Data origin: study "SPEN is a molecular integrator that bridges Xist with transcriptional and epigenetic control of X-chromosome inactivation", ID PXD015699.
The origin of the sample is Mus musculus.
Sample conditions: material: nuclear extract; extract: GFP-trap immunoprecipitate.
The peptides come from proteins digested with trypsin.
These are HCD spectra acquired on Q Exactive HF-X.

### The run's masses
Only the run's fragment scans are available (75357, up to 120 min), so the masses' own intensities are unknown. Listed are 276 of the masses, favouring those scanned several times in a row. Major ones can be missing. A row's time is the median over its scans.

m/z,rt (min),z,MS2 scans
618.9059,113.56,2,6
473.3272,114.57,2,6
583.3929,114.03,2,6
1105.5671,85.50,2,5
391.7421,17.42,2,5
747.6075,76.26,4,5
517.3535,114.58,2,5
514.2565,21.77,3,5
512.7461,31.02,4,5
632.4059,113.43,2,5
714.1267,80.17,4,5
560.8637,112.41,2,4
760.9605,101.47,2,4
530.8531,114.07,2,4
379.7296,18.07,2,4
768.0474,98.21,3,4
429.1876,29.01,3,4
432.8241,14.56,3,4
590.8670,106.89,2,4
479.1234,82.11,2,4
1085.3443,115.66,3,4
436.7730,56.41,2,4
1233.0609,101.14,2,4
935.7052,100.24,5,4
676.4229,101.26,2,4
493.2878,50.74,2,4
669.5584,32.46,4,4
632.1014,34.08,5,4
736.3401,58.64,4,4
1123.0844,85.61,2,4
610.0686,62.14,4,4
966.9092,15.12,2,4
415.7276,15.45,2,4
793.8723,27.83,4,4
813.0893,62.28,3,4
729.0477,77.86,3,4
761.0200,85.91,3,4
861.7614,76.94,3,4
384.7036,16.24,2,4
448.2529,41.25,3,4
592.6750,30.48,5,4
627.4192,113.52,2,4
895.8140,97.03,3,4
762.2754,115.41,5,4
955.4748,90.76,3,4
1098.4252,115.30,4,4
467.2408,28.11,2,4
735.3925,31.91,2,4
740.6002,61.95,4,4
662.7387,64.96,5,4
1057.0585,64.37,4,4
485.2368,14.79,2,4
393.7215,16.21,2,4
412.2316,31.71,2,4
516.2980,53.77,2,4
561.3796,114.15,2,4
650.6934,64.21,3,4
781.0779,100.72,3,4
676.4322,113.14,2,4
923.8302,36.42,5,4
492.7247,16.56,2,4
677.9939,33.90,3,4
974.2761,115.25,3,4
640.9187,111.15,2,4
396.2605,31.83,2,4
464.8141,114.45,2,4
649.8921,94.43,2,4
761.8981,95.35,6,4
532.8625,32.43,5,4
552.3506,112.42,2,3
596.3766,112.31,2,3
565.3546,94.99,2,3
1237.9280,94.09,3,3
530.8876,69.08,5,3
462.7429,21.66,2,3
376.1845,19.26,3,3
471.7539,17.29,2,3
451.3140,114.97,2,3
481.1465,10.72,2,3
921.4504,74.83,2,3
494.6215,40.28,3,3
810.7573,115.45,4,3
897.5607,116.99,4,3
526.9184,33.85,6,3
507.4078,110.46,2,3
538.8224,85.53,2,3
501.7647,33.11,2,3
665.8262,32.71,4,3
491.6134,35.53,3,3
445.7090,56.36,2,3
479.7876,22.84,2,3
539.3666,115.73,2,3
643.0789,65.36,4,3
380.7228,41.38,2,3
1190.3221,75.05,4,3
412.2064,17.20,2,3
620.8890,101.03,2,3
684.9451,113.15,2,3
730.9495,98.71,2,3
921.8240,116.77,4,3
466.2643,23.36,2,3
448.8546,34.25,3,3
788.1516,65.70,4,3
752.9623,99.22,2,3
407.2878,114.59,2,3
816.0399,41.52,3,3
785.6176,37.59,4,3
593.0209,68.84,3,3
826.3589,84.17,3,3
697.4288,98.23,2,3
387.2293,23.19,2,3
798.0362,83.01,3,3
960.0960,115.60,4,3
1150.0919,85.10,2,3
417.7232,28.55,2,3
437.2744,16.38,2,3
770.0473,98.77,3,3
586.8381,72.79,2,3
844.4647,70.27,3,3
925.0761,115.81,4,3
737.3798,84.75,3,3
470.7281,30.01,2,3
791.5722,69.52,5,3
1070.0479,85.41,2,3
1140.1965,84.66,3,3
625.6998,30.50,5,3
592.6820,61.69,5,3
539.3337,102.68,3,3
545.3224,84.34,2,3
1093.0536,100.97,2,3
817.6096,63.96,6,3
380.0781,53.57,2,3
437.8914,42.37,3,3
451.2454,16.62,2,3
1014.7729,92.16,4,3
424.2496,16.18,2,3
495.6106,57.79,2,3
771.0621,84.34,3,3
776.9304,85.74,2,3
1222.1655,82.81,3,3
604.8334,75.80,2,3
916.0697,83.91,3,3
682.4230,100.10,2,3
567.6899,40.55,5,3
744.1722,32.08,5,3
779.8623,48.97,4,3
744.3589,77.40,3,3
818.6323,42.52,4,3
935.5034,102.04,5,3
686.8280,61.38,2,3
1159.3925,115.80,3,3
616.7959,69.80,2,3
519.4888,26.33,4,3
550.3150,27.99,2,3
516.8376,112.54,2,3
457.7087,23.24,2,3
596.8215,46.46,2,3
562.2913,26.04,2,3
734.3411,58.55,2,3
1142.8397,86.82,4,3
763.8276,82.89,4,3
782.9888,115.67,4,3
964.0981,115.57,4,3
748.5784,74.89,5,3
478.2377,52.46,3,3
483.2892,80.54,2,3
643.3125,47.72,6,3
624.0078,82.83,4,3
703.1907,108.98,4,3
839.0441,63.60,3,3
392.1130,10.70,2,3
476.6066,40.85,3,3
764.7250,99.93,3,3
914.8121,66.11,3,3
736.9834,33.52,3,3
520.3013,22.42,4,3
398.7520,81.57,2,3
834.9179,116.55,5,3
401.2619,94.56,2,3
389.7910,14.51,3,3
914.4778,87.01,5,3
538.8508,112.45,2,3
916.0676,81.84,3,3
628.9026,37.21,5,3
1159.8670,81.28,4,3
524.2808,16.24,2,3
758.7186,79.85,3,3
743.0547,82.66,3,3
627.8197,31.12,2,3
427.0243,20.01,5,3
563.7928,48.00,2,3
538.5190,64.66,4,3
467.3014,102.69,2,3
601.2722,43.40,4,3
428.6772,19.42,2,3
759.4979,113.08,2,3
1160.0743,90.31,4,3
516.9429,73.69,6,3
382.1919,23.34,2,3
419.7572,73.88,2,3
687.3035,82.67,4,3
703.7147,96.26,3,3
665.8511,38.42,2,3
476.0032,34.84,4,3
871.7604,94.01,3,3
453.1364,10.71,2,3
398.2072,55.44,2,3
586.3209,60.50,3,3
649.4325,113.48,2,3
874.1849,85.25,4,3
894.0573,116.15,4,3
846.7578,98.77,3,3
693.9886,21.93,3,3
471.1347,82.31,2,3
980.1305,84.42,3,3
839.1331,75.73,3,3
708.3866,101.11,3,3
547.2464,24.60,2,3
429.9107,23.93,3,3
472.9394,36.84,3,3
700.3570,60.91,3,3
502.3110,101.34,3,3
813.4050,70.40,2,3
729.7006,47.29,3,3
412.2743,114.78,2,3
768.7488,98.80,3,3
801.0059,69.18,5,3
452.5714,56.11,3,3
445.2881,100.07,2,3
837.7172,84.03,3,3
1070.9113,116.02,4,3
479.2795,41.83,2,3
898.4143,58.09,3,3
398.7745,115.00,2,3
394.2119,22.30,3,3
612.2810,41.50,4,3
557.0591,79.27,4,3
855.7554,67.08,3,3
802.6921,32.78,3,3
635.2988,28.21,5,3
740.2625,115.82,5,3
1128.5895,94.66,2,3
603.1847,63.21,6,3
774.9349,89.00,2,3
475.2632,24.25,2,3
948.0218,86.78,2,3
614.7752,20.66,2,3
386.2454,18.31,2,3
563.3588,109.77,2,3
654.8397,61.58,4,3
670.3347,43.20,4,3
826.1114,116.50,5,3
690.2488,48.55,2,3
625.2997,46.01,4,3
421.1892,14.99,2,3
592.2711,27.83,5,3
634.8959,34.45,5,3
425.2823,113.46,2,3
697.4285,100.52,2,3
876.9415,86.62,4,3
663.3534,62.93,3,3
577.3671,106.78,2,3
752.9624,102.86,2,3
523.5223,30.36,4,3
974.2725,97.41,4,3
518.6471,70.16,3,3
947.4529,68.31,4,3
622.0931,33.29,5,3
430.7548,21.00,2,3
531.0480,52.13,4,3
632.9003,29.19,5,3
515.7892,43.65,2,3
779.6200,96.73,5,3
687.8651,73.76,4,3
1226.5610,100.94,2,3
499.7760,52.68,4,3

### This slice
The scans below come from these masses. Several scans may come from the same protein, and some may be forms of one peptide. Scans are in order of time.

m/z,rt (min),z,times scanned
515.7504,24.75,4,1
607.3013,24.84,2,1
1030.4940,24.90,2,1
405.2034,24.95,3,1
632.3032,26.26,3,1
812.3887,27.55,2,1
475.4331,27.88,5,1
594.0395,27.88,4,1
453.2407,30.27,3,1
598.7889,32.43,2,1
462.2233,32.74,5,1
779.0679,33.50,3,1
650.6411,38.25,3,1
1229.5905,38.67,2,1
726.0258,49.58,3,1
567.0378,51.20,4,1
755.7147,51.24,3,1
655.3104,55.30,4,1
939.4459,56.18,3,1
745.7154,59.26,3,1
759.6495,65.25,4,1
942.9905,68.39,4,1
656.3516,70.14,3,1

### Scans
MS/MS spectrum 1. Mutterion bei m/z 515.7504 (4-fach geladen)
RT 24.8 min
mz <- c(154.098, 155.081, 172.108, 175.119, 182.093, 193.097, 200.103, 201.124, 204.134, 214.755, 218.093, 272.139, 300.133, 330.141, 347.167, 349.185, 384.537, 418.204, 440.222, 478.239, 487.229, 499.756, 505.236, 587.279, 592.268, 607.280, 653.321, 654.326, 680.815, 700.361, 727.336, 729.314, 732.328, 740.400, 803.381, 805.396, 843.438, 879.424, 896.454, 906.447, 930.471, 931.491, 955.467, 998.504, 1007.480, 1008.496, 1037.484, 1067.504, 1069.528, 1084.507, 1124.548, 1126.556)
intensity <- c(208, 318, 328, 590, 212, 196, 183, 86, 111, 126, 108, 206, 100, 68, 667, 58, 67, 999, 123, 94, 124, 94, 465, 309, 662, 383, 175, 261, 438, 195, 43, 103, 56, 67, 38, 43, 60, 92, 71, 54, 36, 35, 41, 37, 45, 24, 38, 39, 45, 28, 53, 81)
Annotation: y2 204.13 | y8 955.47 | y8(2+) 478.24 | y9 1084.51 | y10(2+) 607.28 | y11(2+) 680.82 | b6 587.28 | b7 700.36 | b14(2+) 803.38
Best match: AKGESNIFEESQERNHGK (0.90)
From: Methylcytosine dioxygenase TET2 (Tet2, Q4JK59)

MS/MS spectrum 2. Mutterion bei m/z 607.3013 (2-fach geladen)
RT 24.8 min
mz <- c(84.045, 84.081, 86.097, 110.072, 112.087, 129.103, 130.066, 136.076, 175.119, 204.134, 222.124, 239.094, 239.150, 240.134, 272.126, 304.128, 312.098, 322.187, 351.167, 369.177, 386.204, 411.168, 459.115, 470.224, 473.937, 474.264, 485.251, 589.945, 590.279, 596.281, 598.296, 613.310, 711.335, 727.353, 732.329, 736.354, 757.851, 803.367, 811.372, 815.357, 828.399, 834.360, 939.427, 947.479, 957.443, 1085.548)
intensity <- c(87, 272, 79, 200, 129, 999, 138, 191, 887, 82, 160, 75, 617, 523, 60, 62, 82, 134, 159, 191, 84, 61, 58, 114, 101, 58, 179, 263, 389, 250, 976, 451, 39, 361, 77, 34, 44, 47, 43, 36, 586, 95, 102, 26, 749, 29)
Annotation: y1 175.12 | y2 322.19 | y3 485.25 | y5 613.31 | y6 727.35 | y7 828.40 | y8 957.44 | y9 1085.55 | b3 386.20 | y5-17 596.28 | y7-17 811.37 | y8-18 939.43 | b2-18 239.15 | b2-17 240.13 | b3-17 369.18 | b4-17 470.22 | precursor-18(2+) 598.30 | imm. E-18 84.05 | imm. K-17 84.08 | imm. R-17 112.09 | imm. Y 136.08
Best match: QKETNGAYFR (0.99)
From: Methylcytosine dioxygenase TET2 (Tet2, Q4JK59)

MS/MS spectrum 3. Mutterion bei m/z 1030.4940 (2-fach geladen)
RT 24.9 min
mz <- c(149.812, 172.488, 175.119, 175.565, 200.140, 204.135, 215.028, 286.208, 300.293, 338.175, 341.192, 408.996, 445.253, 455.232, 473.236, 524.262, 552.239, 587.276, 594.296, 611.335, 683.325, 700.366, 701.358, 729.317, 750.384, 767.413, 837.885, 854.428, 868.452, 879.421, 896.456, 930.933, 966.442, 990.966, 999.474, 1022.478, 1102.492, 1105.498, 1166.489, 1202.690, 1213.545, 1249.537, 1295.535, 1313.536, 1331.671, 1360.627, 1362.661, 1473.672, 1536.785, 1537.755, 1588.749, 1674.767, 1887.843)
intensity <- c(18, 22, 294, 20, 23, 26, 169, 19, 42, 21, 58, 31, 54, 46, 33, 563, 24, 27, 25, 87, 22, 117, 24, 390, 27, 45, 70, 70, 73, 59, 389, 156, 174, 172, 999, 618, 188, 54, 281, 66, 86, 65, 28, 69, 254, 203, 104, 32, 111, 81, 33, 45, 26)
Same neutral mass as scan 1, at another charge and at about the same time. Recurring here: scan 1's b6, b7 and y2.
Annotation: y2 204.14 | y3 341.19 | y4 455.23 | y5 611.34 | y7 868.45 | y10 1213.55 | y11 1360.63 | y14 1674.77 | y14(2+) 837.89 | y16(2+) 930.93 | b2 200.14 | b5 473.24 | b6 587.28 | b7 700.37 | b10 1105.50 | b7-17 683.33 | b14-17 1588.75
Best match: AKGESNIFEESQERNHGK (0.98)
From: Methylcytosine dioxygenase TET2 (Tet2, Q4JK59)

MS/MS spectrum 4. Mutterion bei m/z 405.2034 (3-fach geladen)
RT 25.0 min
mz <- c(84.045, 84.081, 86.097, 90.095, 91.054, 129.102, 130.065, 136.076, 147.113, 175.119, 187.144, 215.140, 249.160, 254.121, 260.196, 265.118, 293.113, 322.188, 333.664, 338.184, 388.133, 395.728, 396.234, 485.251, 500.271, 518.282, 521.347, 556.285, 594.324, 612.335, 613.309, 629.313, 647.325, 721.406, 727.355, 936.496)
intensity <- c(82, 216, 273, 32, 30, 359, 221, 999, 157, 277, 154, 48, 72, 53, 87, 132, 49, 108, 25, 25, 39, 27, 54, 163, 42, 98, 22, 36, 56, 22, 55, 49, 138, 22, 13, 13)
Same neutral mass as scan 2, in a different charge state and at about the same time. The peaks in common include scan 2's y1, y2, y3, y5 and y6.
Annotation: y1 175.12 | y2 322.19 | y3 485.25 | y4 556.29 | y5 613.31 | y6 727.36 | imm. E-18 84.05 | imm. K-17 84.08 | imm. Y 136.08
Best match: QKETNGAYFR (0.99)
From: Methylcytosine dioxygenase TET2 (Tet2, Q4JK59)

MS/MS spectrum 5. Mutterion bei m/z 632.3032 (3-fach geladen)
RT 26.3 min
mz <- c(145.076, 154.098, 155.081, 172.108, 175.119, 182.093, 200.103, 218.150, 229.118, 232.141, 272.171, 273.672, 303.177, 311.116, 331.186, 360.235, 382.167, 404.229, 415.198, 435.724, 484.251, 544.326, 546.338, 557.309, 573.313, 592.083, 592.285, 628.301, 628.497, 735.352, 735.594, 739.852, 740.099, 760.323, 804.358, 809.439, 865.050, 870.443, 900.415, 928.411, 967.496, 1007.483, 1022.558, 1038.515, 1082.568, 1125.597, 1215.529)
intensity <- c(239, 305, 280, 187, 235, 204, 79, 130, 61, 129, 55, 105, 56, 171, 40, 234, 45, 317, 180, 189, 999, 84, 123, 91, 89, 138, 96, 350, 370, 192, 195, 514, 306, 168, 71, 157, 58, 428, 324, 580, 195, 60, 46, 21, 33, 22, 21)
Annotation: y1 175.12 | y2 303.18 | y5 573.31 | y8 870.44 | y8(2+) 435.72 | y9 967.50 | y9(2+) 484.25 | b7 760.32 | b9 928.41 | a9 900.42
Best match: DRSQGESPAPPAEAAQQR (0.90)
From: Methylcytosine dioxygenase TET2 (Tet2, Q4JK59)

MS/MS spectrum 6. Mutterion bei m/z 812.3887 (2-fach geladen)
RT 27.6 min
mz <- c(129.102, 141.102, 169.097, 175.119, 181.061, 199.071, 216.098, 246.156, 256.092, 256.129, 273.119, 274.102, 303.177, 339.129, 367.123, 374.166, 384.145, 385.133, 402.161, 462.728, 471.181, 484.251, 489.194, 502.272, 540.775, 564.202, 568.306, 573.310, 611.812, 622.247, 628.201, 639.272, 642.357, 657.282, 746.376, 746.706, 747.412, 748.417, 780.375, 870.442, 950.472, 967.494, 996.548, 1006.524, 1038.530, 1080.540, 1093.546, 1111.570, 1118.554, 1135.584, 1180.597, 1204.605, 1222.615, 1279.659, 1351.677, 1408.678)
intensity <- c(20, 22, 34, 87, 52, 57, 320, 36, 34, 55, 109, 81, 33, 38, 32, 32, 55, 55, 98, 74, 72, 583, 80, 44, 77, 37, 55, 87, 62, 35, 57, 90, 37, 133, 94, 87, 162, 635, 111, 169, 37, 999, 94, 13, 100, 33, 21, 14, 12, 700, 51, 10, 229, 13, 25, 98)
Against scan 5, this peptide measures about 271.12 Da lighter. Recurring here: that scan's y1, y2, y5, y8, y9 and y9(2+). Shifted by that mass: scan 5's b7 to 489.19 (b5 here), b9 to 657.28 (b7 here).
Annotation: y1 175.12 | y2 303.18 | y4 502.27 | y5 573.31 | y8 870.44 | y9 967.49 | y9(2+) 484.25 | y10 1038.53 | y11 1135.58 | y12 1222.62 | y12(2+) 611.81 | y14 1408.68 | b2 216.10 | b3 273.12 | b4 402.16 | b5 489.19 | b7 657.28 | y9-17 950.47 | y11-17 1118.55 | y12-18 1204.61 | b2-17 199.07 | b3-17 256.09 | b4-17 385.13 | b5-18 471.18 | b7-18 639.27 | a4 374.17 | int(PA-28) 141.10 | int(PA) 169.10 | int(SPA) 256.13 | int(GES) 274.10
Best match: SQGESPAPPAEAAQQR (0.99)
From: Methylcytosine dioxygenase TET2 (Tet2, Q4JK59)

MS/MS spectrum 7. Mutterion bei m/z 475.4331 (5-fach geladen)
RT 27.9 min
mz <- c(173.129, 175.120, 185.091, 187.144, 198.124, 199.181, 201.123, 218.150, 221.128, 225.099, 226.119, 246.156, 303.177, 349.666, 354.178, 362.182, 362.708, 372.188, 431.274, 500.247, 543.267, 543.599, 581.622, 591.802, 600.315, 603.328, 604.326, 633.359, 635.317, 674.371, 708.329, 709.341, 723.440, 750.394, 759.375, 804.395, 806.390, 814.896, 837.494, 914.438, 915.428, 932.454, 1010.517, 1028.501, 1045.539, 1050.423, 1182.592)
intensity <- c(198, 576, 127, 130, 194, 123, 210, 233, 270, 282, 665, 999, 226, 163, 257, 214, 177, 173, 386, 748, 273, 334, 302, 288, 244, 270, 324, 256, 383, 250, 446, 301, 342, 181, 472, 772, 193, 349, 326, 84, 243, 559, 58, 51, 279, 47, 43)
Annotation: y1 175.12 | y2 303.18 | y3 431.27 | y7 804.40 | y8 932.45 | y9 1045.54 | y10 1182.59 | y10(2+) 591.80 | y11(2+) 635.32 | y13(2+) 759.38 | y15(3+) 581.62 | b3 372.19 | b4 500.25 | y8-17 915.43 | y9-17 1028.50 | y14-17(2+) 814.90 | b2-17 226.12 | b3-18 354.18 | int(SH) 225.10
Best match: NKEQMPQTFSHLQGSNDKQR (0.99)
From: Methylcytosine dioxygenase TET2 (Tet2, Q4JK59)

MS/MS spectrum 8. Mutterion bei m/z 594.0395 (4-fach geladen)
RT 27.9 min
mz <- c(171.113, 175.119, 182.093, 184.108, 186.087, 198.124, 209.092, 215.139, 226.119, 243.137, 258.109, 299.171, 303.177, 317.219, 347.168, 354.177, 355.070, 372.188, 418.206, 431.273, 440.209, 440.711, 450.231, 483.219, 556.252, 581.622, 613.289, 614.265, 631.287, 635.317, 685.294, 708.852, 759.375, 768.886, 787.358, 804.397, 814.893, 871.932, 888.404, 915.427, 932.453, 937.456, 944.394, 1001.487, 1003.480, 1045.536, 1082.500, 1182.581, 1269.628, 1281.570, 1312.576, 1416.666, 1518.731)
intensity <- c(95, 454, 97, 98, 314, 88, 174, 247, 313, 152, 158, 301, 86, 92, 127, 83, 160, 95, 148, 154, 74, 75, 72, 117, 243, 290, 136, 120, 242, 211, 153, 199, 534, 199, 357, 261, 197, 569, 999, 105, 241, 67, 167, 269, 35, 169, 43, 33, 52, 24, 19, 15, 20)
Same neutral mass as scan 7, in a different charge state and at about the same time. Recurring here: scan 7's y2, y3, y7, y8, y9, y11(2+), y13(2+) and y15(3+).
Annotation: y1 175.12 | y2 303.18 | y3 431.27 | y7 804.40 | y8 932.45 | y9 1045.54 | y11 1269.63 | y11(2+) 635.32 | y12(2+) 708.85 | y13(2+) 759.38 | y15(2+) 871.93 | y15(3+) 581.62 | y16(2+) 937.46 | y17(2+) 1001.49 | b3 372.19 | b5 631.29 | y8-17 915.43 | y14-17(2+) 814.89 | b2-17 226.12 | b3-18 354.18 | b4-17 483.22 | b5-17 614.27 | int(EQ) 258.11
Best match: NKEQMPQTFSHLQGSNDKQR (0.99)
From: Methylcytosine dioxygenase TET2 (Tet2, Q4JK59)
Further peaks fit a co-eluting peptide: NAITSSYSSTR, charge 2, m/z 593.79; its peaks: b2 186.09 | b3 299.17 | y4 450.23 | y7 787.36 | y8 888.40

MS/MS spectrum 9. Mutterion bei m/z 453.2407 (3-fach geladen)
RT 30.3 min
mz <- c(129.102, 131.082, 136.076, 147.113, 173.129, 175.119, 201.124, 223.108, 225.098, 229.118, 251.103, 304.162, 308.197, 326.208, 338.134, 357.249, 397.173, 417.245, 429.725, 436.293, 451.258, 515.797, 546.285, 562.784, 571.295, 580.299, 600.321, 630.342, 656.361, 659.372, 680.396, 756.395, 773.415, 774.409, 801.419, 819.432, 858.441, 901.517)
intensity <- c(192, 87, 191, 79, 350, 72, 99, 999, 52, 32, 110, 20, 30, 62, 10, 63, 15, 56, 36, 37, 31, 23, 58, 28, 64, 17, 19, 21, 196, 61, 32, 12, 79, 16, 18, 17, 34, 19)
Annotation: y1 147.11 | y2(2+) 131.08 | y7 801.42 | y8 858.44 | y8(2+) 429.73 | y11(2+) 600.32 | y1-18 129.10
Best match: SALDIGPSRAENK (0.90)
From: Methylcytosine dioxygenase TET2 (Tet2, Q4JK59)
Further peaks fit a co-eluting peptide: TVEEKNLEIER, charge 3, m/z 453.91; its peaks: y1 175.12 | b2 201.12 | y2 304.16 | y3 417.25 | y4 546.29 | y5 659.37 | y6 773.42

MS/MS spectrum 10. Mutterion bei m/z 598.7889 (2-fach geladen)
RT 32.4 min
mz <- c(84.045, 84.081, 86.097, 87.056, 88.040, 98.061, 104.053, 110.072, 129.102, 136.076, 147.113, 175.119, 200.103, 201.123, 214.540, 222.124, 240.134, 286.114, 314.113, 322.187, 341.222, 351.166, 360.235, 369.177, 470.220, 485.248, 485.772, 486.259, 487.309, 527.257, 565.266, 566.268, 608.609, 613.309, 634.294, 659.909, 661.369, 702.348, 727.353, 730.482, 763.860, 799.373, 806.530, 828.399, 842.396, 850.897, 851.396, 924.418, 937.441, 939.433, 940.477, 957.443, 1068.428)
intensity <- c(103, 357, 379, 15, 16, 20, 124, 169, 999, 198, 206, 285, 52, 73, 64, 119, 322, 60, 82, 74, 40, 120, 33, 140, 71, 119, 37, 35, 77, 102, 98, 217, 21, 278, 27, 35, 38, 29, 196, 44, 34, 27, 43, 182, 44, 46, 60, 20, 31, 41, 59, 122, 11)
Against scan 2, this peptide measures about 17.02 Da lighter. The peaks in common include that scan's y1, y2, y3, y5, y6, y7 and y8. Moved by the same mass: scan 2's b3 to 369.18.
Annotation: y1 175.12 | y2 322.19 | y3 485.25 | y5 613.31 | y6 727.35 | y7 828.40 | y8 957.44 | b2 240.13 | b3 369.18 | b4 470.22 | y8-18 939.43 | b2-18 222.12 | b3-18 351.17 | a1 84.05 | imm. K-17 84.08 | imm. N 87.06 | imm. Y 136.08
Best match: (pyro)-QKETNGAYFR (0.99)
From: Methylcytosine dioxygenase TET2 (Tet2, Q4JK59)

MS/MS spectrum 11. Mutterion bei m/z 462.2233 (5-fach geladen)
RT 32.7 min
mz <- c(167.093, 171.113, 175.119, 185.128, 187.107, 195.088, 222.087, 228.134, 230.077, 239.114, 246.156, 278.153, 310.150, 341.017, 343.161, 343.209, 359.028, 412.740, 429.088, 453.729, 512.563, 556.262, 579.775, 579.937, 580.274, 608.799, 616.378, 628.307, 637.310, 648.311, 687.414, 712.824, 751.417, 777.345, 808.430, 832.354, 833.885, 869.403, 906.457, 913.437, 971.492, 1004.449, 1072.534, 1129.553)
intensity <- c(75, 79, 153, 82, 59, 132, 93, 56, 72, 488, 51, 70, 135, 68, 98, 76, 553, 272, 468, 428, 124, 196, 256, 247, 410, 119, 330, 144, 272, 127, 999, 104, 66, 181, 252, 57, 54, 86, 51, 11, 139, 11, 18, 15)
Annotation: y1 175.12 | y7 906.46 | y7(2+) 453.73 | y9(2+) 579.78 | y10(2+) 648.31 | y11(2+) 712.82 | y12(2+) 777.35 | y13(2+) 833.89 | y13(3+) 556.26 | y14(2+) 869.40 | y14(3+) 579.94 | y8-17 1004.45 | int(LND) 343.16 | y14(3+) 13C 580.27
Best match: GALNDVALEEHHDYPNRSNR (0.90)
From: Methylcytosine dioxygenase TET2 (Tet2, Q4JK59)

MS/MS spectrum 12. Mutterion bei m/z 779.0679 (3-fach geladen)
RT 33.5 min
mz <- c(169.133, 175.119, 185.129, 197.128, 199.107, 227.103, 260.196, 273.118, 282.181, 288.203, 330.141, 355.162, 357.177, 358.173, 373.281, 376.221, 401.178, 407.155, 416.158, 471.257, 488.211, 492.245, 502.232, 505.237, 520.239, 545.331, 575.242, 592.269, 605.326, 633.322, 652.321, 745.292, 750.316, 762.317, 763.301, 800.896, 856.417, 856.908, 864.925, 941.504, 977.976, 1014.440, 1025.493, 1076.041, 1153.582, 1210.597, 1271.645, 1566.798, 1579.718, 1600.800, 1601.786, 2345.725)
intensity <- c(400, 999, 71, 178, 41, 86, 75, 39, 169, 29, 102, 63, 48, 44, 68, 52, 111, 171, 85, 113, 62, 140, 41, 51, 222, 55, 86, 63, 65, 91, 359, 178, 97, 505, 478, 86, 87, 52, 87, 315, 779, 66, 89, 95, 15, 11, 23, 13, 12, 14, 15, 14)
Annotation: y3 376.22 | y8 941.50 | y8(2+) 471.26 | y11 1271.65 | y15 1600.80 | y15(2+) 800.90 | y16(2+) 864.93 | y18(2+) 977.98 | y20(2+) 1076.04 | b2 185.13 | b3 282.18 | y10-17 1153.58 | y16-17(2+) 856.42 | int(GSQ) 273.12 | int(QGGS) 330.14 | int(PEQ) 355.16 | int(QTQ) 358.17
Best match: ALPVPEQGGSQTQTPPQKDTQK (0.90)
From: Methylcytosine dioxygenase TET2 (Tet2, Q4JK59)

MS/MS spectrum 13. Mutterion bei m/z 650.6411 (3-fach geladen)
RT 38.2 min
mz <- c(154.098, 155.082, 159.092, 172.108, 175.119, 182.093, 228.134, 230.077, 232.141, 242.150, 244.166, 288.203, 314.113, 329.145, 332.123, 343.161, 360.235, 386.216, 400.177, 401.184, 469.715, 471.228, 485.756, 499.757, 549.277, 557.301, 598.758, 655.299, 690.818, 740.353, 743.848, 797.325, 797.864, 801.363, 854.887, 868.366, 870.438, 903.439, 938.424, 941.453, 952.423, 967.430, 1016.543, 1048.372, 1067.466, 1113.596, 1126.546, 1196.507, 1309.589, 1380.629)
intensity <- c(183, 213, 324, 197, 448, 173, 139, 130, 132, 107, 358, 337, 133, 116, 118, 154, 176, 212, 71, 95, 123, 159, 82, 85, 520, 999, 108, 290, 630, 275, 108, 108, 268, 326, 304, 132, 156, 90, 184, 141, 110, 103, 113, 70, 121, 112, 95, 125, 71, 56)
Relative to scan 11, this peptide measures about 357.18 Da lighter. Recurring here: that scan's y1. Moved by the same mass, divided by the ion's charge: scan 11's y7 to 549.28 (y4 here), y9(2+) to 401.18 (y6(2+) here), y10(2+) to 469.72 (y7(2+) here), y12(2+) to 598.76 (y9(2+) here), y13(2+) to 655.30 (y10(2+) here).
Annotation: y1 175.12 | y3 386.22 | y4 549.28 | y6 801.36 | y6(2+) 401.18 | y7 938.42 | y7(2+) 469.72 | y8 1067.47 | y9 1196.51 | y9(2+) 598.76 | y10 1309.59 | y10(2+) 655.30 | y11 1380.63 | y11(2+) 690.82 | y12(2+) 740.35 | y13(2+) 797.86 | y14(2+) 854.89 | b3 242.15 | int(LN) 228.13 | int(ND) 230.08 | int(NDV) 329.15 | int(LND) 343.16
Best match: GALNDVALEEHHDYPNR (0.99)
From: Methylcytosine dioxygenase TET2 (Tet2, Q4JK59)

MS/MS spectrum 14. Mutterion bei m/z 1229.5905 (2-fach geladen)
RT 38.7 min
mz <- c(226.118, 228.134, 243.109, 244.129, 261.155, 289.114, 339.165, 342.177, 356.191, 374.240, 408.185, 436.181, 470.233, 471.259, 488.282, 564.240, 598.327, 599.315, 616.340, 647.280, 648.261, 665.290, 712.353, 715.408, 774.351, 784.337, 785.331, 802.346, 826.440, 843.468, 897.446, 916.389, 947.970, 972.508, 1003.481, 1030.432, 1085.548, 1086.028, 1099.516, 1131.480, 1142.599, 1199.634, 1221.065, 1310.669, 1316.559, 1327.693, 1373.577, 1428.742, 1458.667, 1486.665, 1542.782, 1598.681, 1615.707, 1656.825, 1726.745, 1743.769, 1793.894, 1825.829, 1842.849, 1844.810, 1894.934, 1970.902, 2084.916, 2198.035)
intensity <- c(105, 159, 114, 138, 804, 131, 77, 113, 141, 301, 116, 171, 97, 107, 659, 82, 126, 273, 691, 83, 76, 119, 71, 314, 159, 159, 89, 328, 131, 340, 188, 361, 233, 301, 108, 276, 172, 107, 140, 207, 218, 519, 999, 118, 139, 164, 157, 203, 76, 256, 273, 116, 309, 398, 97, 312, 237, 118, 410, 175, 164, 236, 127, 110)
Annotation: y2 261.16 | y3 374.24 | y4 488.28 | y5 616.34 | y6 715.41 | y7 843.47 | y8 972.51 | y11 1199.63 | y12 1327.69 | y13 1428.74 | y14 1542.78 | y15 1656.83 | y16 1793.89 | y16(2+) 897.45 | y17 1894.93 | y17(2+) 947.97 | b3 289.11 | b4 436.18 | b5 564.24 | b6 665.29 | b7 802.35 | b8 916.39 | b9 1030.43 | b10 1131.48 | b12 1316.56 | b13 1373.58 | b14 1486.67 | b15 1615.71 | b16 1743.77 | b17 1842.85 | b18 1970.90 | b20 2198.04 | b20(2+) 1099.52 | y2-17 244.13 | y4-17 471.26 | y5-17 599.32 | y7-17 826.44 | y12-17 1310.67 | y18-17(2+) 1003.48 | b6-18 647.28 | b6-17 648.26 | b7-18 784.34 | b15-17 1598.68 | b16-17 1726.75 | a4 408.19 | a7 774.35 | a14 1458.67 | precursor-17(2+) 1221.07 | int(QV) 228.13 | int(QN) 243.11 | int(VQN) 342.18 | int(QVQ) 356.19 | int(QVQN) 470.23
Best match: SSNFQTHNNTQGGLEQVQNINK (0.99)
From: Methylcytosine dioxygenase TET2 (Tet2, Q4JK59)

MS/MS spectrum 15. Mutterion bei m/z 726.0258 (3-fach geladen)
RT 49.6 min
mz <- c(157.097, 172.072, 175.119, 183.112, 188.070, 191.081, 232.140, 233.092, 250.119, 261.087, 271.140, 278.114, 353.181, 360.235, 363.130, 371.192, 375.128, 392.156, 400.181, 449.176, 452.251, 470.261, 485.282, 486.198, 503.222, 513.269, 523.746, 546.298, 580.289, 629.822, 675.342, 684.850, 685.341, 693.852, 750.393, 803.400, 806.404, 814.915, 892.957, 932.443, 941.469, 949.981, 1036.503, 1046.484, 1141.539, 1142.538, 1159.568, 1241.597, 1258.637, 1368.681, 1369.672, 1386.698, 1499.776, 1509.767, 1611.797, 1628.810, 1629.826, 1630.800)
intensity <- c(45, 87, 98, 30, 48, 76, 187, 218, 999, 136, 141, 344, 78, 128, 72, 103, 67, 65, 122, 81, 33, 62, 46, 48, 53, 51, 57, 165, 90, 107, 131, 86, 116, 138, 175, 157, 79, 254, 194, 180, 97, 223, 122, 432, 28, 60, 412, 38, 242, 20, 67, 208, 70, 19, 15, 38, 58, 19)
Annotation: y1 175.12 | y2 232.14 | y3 360.24 | y5 546.30 | y6 675.34 | y7 803.40 | y8 932.44 | y9 1046.48 | y9(2+) 523.75 | y10 1159.57 | y10(2+) 580.29 | y11 1258.64 | y11(2+) 629.82 | y12 1386.70 | y12(2+) 693.85 | y13 1499.78 | y13(2+) 750.39 | y14 1628.81 | y14(2+) 814.92 | y16(2+) 892.96 | y17(2+) 949.98 | b2 278.11 | b3 392.16 | b4 449.18 | y10-17 1142.54 | y12-18 1368.68 | y12-17 1369.67 | y12-18(2+) 684.85 | y12-17(2+) 685.34 | y14-17 1611.80 | y14-17(2+) 806.40 | y17-17(2+) 941.47 | b2-17 261.09 | b3-17 375.13 | a2 250.12 | int(GV) 157.10 | int(NG) 172.07 | int(NGV) 271.14 | int(EIQ-18) 353.18 | int(EIQ) 371.19 | int(NGVE) 400.18 | int(VEIQ) 470.26 | y14 13C 1629.83
Best match: NYNGVEIQVLNEQEGEKGR (0.99)
From: Methylcytosine dioxygenase TET2 (Tet2, Q4JK59)

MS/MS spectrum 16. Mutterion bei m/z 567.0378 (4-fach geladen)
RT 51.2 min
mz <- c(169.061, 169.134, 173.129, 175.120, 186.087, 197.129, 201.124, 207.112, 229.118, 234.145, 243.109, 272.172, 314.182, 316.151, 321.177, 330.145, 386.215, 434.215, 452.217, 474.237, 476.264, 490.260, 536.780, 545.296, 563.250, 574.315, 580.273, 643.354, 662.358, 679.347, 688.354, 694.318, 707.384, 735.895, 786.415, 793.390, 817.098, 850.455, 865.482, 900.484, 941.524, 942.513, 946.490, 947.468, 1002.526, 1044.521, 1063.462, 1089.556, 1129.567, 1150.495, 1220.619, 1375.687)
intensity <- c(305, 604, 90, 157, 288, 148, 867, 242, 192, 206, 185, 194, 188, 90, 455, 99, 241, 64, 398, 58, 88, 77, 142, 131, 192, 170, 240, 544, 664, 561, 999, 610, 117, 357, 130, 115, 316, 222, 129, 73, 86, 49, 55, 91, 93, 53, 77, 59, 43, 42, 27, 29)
Annotation: y2 234.15 | y3 321.18 | y4 452.22 | y5 580.27 | y6 694.32 | y7 793.39 | y9 947.47 | y9(2+) 474.24 | b2 229.12 | b3 316.15 | b8 865.48 | b9 1002.53 | b10 1089.56 | b10(2+) 545.30 | b13 1375.69 | b13(2+) 688.35 | b15(2+) 786.42 | y4-18 434.22 | y5-17 563.25 | b13-18(2+) 679.35 | a2 201.12 | int(PV-28) 169.13 | int(PV) 197.13 | int(NQ) 243.11
Best match: DISLHSVLHSQTGPVNQMSSK (0.99)
From: Methylcytosine dioxygenase TET2 (Tet2, Q4JK59)

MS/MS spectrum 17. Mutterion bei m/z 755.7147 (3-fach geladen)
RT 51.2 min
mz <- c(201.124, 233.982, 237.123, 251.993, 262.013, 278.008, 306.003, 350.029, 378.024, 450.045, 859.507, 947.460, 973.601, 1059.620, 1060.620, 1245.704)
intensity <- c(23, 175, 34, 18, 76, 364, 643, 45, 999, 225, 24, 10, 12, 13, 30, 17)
Annotation: y9 947.46 | a2 201.12
Best match: DISLHSVLHSQTGPVNQMSSK (0.60); alternatively something else (0.40)
From: Methylcytosine dioxygenase TET2 (Tet2, Q4JK59), if the peptide is right

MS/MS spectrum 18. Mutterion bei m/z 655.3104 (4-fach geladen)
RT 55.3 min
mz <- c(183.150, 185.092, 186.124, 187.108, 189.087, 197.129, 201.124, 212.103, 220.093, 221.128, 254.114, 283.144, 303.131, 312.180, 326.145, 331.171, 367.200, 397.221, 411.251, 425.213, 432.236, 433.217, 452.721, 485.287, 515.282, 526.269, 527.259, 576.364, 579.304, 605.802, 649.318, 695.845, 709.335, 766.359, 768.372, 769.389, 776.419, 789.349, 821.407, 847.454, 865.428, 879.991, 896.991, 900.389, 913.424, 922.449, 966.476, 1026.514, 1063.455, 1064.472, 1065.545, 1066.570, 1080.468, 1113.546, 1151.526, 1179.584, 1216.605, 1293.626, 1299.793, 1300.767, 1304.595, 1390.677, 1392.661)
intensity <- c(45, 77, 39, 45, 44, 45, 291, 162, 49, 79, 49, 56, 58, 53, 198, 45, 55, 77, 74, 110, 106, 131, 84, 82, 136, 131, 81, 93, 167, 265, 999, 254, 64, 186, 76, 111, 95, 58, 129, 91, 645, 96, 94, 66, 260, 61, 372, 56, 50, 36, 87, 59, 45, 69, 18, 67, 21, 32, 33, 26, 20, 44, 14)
Annotation: y2 312.18 | y3 411.25 | y4 526.27 | y6 768.37 | y7 865.43 | y7(2+) 433.22 | y8 966.48 | y9 1065.55 | y10 1179.58 | y11 1293.63 | y12 1390.68 | y12(2+) 695.85 | y13(2+) 769.39 | b2 189.09 | b3 303.13 | b7 789.35 | b9 1080.47 | b8-17 900.39 | b9-17 1063.46 | int(PNN) 326.15 | int(PNNV) 425.21
Best match: TSNLQNMQYFPNNVTPNQDVHR at M+1 (0.98)
From: Methylcytosine dioxygenase TET2 (Tet2, Q4JK59)

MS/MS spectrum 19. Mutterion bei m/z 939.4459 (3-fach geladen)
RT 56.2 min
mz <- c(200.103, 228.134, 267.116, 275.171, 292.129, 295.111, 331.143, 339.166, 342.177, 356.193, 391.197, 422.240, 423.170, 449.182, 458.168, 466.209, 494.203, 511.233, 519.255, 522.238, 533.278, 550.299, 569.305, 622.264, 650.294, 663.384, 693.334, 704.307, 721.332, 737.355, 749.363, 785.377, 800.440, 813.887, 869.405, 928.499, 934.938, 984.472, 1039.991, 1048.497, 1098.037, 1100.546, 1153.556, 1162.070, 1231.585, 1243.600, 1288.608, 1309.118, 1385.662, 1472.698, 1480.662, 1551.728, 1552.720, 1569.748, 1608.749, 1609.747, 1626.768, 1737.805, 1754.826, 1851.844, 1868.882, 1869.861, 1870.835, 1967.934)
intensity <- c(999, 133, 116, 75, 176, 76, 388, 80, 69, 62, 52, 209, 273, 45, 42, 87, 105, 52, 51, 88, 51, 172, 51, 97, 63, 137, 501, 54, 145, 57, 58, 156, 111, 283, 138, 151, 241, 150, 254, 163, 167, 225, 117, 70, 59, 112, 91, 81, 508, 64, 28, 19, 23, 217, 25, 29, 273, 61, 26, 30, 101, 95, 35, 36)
Annotation: y2 275.17 | y3 422.24 | y4 550.30 | y5 663.38 | y6 800.44 | y7 928.50 | y9 1100.55 | y10 1231.59 | y11 1288.61 | y12 1385.66 | y12(2+) 693.33 | y13 1472.70 | y14 1569.75 | y14(2+) 785.38 | y15 1626.77 | y15(2+) 813.89 | y16 1754.83 | y17 1868.88 | y17(2+) 934.94 | y18 1967.93 | y18(2+) 984.47 | y19(2+) 1048.50 | y20(2+) 1098.04 | y21(2+) 1162.07 | y22(2+) 1243.60 | y23(2+) 1309.12 | b2 200.10 | b3 331.14 | b4 494.20 | b5 622.26 | b6 721.33 | y14-18 1551.73 | y14-17 1552.72 | y15-18 1608.75 | y15-17 1609.75 | y16-17 1737.81 | y16-17(2+) 869.41 | y17-17 1851.84 | y19-17(2+) 1039.99 | y21-17(2+) 1153.56 | b6-17 704.31 | b18-18 1870.84 | a4 466.21 | int(QV) 228.13 | int(MY-28) 267.12 | int(YQ) 292.13 | int(MY) 295.11 | int(GPSP) 339.17 | int(QVN) 342.18 | int(QVQ) 356.19 | int(YQV) 391.20 | int(QMY) 423.17 | int(PGMGD) 458.17 | int(YQVQ) 519.26 | int(MYQV) 522.24
Best match: AQMYQVQVNQGPSPGMGDQHLQFQK (0.99)
From: Methylcytosine dioxygenase TET2 (Tet2, Q4JK59)

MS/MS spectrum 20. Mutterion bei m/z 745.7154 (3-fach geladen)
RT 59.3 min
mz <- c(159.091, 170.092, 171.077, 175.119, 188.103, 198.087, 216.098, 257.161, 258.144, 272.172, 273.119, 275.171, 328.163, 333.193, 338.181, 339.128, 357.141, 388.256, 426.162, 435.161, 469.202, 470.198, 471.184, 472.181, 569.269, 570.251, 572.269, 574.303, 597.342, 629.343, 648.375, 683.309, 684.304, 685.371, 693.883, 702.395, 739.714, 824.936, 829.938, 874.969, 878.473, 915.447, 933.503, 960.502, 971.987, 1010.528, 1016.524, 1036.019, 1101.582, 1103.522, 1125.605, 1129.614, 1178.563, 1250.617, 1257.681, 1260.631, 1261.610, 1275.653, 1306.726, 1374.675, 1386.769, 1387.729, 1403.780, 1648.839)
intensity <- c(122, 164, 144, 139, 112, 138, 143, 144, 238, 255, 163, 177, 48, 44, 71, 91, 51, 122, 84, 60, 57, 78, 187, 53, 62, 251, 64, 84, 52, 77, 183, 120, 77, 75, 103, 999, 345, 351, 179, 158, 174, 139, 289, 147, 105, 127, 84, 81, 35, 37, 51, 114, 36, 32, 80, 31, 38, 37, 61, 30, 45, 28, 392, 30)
Annotation: y2 275.17 | y3 388.26 | y5 648.38 | y11 1306.73 | y12 1403.78 | y12(2+) 702.40 | y14(2+) 824.94 | y18(2+) 1010.53 | b2 216.10 | y2-18 257.16 | y2-17 258.14 | y12-17(2+) 693.88 | b2-18 198.09 | b4-17 357.14 | b5-18 470.20 | b5-17 471.18 | b6-18 569.27 | b6-17 570.25 | b7-18 683.31 | b17-18(2+) 915.45 | b18-18(2+) 971.99 | b19-18(2+) 1036.02 | a2 188.10 | precursor-18(3+) 739.71 | int(TGN) 273.12 | int(NVN) 328.16
Best match: QSTGNVNMPGGFQRLPYLQK (0.90)
From: Methylcytosine dioxygenase TET2 (Tet2, Q4JK59)

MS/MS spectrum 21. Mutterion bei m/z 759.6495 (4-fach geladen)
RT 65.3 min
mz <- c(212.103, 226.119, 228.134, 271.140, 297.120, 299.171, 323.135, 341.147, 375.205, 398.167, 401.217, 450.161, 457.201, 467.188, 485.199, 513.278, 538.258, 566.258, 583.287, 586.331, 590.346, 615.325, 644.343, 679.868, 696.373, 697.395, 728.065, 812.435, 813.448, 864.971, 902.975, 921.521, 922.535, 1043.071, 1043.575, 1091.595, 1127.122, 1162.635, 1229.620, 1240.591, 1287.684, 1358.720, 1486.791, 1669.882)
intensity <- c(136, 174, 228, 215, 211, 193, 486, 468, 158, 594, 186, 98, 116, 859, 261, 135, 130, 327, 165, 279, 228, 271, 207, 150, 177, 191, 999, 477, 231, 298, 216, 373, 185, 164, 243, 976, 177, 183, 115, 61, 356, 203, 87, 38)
Annotation: y4 513.28 | y6 697.40 | y11 1287.68 | y11(2+) 644.34 | y12 1358.72 | y12(2+) 679.87 | y13 1486.79 | y15(2+) 864.97 | y16(2+) 921.52 | y18(2+) 1043.07 | y19(2+) 1091.60 | y19(3+) 728.07 | y20(2+) 1127.12 | y21(2+) 1162.64 | b3 341.15 | b4 398.17 | b5 485.20 | b3-18 323.14 | b5-18 467.19 | b6-18 566.26 | int(PN) 212.10 | int(APG) 226.12 | int(VQ) 228.13 | int(QAA) 271.14 | int(VQA) 299.17 | int(PGWIE) 583.29 | int(PGWIEL) 696.37 | y18(2+) 13C 1043.58
Best match: (pyro)-QTQGSVQAAPGWIELKAPNLHEALHQTK (0.99)
From: Methylcytosine dioxygenase TET2 (Tet2, Q4JK59)

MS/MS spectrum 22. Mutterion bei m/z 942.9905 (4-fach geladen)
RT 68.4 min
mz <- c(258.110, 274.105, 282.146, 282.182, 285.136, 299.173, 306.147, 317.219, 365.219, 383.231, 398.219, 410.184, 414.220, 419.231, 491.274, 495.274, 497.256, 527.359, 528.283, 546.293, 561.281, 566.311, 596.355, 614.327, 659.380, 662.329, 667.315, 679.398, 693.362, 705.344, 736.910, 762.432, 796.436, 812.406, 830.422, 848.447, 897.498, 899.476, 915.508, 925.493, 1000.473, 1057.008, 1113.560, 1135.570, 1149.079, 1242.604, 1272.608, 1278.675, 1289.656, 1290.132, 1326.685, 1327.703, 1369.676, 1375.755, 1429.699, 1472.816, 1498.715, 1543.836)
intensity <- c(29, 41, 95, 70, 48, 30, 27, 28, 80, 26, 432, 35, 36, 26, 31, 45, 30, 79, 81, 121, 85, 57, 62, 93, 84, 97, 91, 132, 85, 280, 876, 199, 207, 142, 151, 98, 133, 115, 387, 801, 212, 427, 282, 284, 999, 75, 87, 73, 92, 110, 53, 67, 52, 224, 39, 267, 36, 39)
Annotation: y3 317.22 | y5 527.36 | y9(2+) 491.27 | y13 1375.76 | y14 1472.82 | y14(2+) 736.91 | y15 1543.84 | b17(2+) 1000.47 | b17(3+) 667.32 | b18(2+) 1057.01 | b19(2+) 1113.56 | b20(2+) 1149.08 | b23(2+) 1289.66 | b26-17(2+) 1429.70 | int(EQ) 258.11 | int(PPS) 282.15 | int(IAP) 282.18
Best match: (ac)-MEQDRTTHAEGTRLSPFLIAPPSPISHTEPLAVK (0.90)
From: Methylcytosine dioxygenase TET2 (Tet2, Q4JK59)

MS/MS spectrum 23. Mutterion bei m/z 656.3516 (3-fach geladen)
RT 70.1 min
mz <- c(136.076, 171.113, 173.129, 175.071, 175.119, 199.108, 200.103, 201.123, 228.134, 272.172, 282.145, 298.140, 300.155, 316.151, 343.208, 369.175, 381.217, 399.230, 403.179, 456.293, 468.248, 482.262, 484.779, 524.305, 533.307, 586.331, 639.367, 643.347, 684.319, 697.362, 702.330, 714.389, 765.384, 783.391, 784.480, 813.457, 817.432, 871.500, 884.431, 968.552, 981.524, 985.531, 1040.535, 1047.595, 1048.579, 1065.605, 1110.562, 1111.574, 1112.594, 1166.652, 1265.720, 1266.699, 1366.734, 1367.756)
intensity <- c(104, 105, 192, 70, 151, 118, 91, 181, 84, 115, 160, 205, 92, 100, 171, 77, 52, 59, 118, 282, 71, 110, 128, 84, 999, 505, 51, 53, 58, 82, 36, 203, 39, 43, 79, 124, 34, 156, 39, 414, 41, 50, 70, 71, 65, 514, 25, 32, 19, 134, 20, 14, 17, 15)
Annotation: y1 175.12 | y2 272.17 | y3 343.21 | y4 456.29 | y8 871.50 | y9 968.55 | y9(2+) 484.78 | y10 1065.61 | y10(2+) 533.31 | y11 1166.65 | y12 1265.72 | b3 316.15 | b4 403.18 | b7 702.33 | y10-18 1047.60 | y10-17 1048.58 | y10-18(2+) 524.31 | b3-18 298.14 | b7-18 684.32 | b8-18 783.39 | b9-18 884.43 | a2 175.07 | int(PT-28) 171.11 | int(SI-28) 173.13 | int(PT) 199.11 | int(SI) 201.12 | int(PPS) 282.15 | int(PTT) 300.16
Best match: DSISPTTVTPPSQSLLAPR (0.99)
From: Methylcytosine dioxygenase TET2 (Tet2, Q4JK59)

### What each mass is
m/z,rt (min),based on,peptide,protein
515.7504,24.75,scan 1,AKGESNIFEESQERNHGK,Tet2
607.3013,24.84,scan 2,QKETNGAYFR,Tet2
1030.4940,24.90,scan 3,AKGESNIFEESQERNHGK,Tet2
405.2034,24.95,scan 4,QKETNGAYFR,Tet2
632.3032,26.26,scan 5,DRSQGESPAPPAEAAQQR,Tet2
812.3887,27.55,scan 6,SQGESPAPPAEAAQQR,Tet2
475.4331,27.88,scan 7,NKEQMPQTFSHLQGSNDKQR,Tet2
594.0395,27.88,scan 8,NKEQMPQTFSHLQGSNDKQR,Tet2
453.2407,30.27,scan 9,SALDIGPSRAENK,Tet2
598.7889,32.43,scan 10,(pyro)-QKETNGAYFR,Tet2
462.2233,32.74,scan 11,GALNDVALEEHHDYPNRSNR,Tet2
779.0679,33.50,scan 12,ALPVPEQGGSQTQTPPQKDTQK,Tet2
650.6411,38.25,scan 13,GALNDVALEEHHDYPNR,Tet2
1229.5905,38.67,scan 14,SSNFQTHNNTQGGLEQVQNINK,Tet2
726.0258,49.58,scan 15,NYNGVEIQVLNEQEGEKGR,Tet2
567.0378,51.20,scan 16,DISLHSVLHSQTGPVNQMSSK,Tet2
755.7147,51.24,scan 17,DISLHSVLHSQTGPVNQMSSK (uncertain),"Tet2, if the peptide is right"
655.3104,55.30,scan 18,TSNLQNMQYFPNNVTPNQDVHR at M+1,Tet2
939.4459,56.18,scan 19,AQMYQVQVNQGPSPGMGDQHLQFQK,Tet2
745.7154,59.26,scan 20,QSTGNVNMPGGFQRLPYLQK,Tet2
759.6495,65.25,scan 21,(pyro)-QTQGSVQAAPGWIELKAPNLHEALHQTK,Tet2
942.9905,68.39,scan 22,(ac)-MEQDRTTHAEGTRLSPFLIAPPSPISHTEPLAVK,Tet2
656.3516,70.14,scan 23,DSISPTTVTPPSQSLLAPR,Tet2

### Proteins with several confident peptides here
- Scans 1, 2, 3, 4, 5, 6, 7, 8, 9, 10, 11, 12, 13, 14, 15, 16, 18, 19, 20, 21, 22 and 23: 18 peptides of Methylcytosine dioxygenase TET2 (Tet2, Q4JK59). These scans cover residues 1-34, 116-133, 167-185, 310-322, 356-365, 373-391, 402-421, 513-540, 543-583, 591-615, 704-723, 746-767, 807-828, 848-865 and 874-895 of its 1912 residues. Scan 17 may belong here too.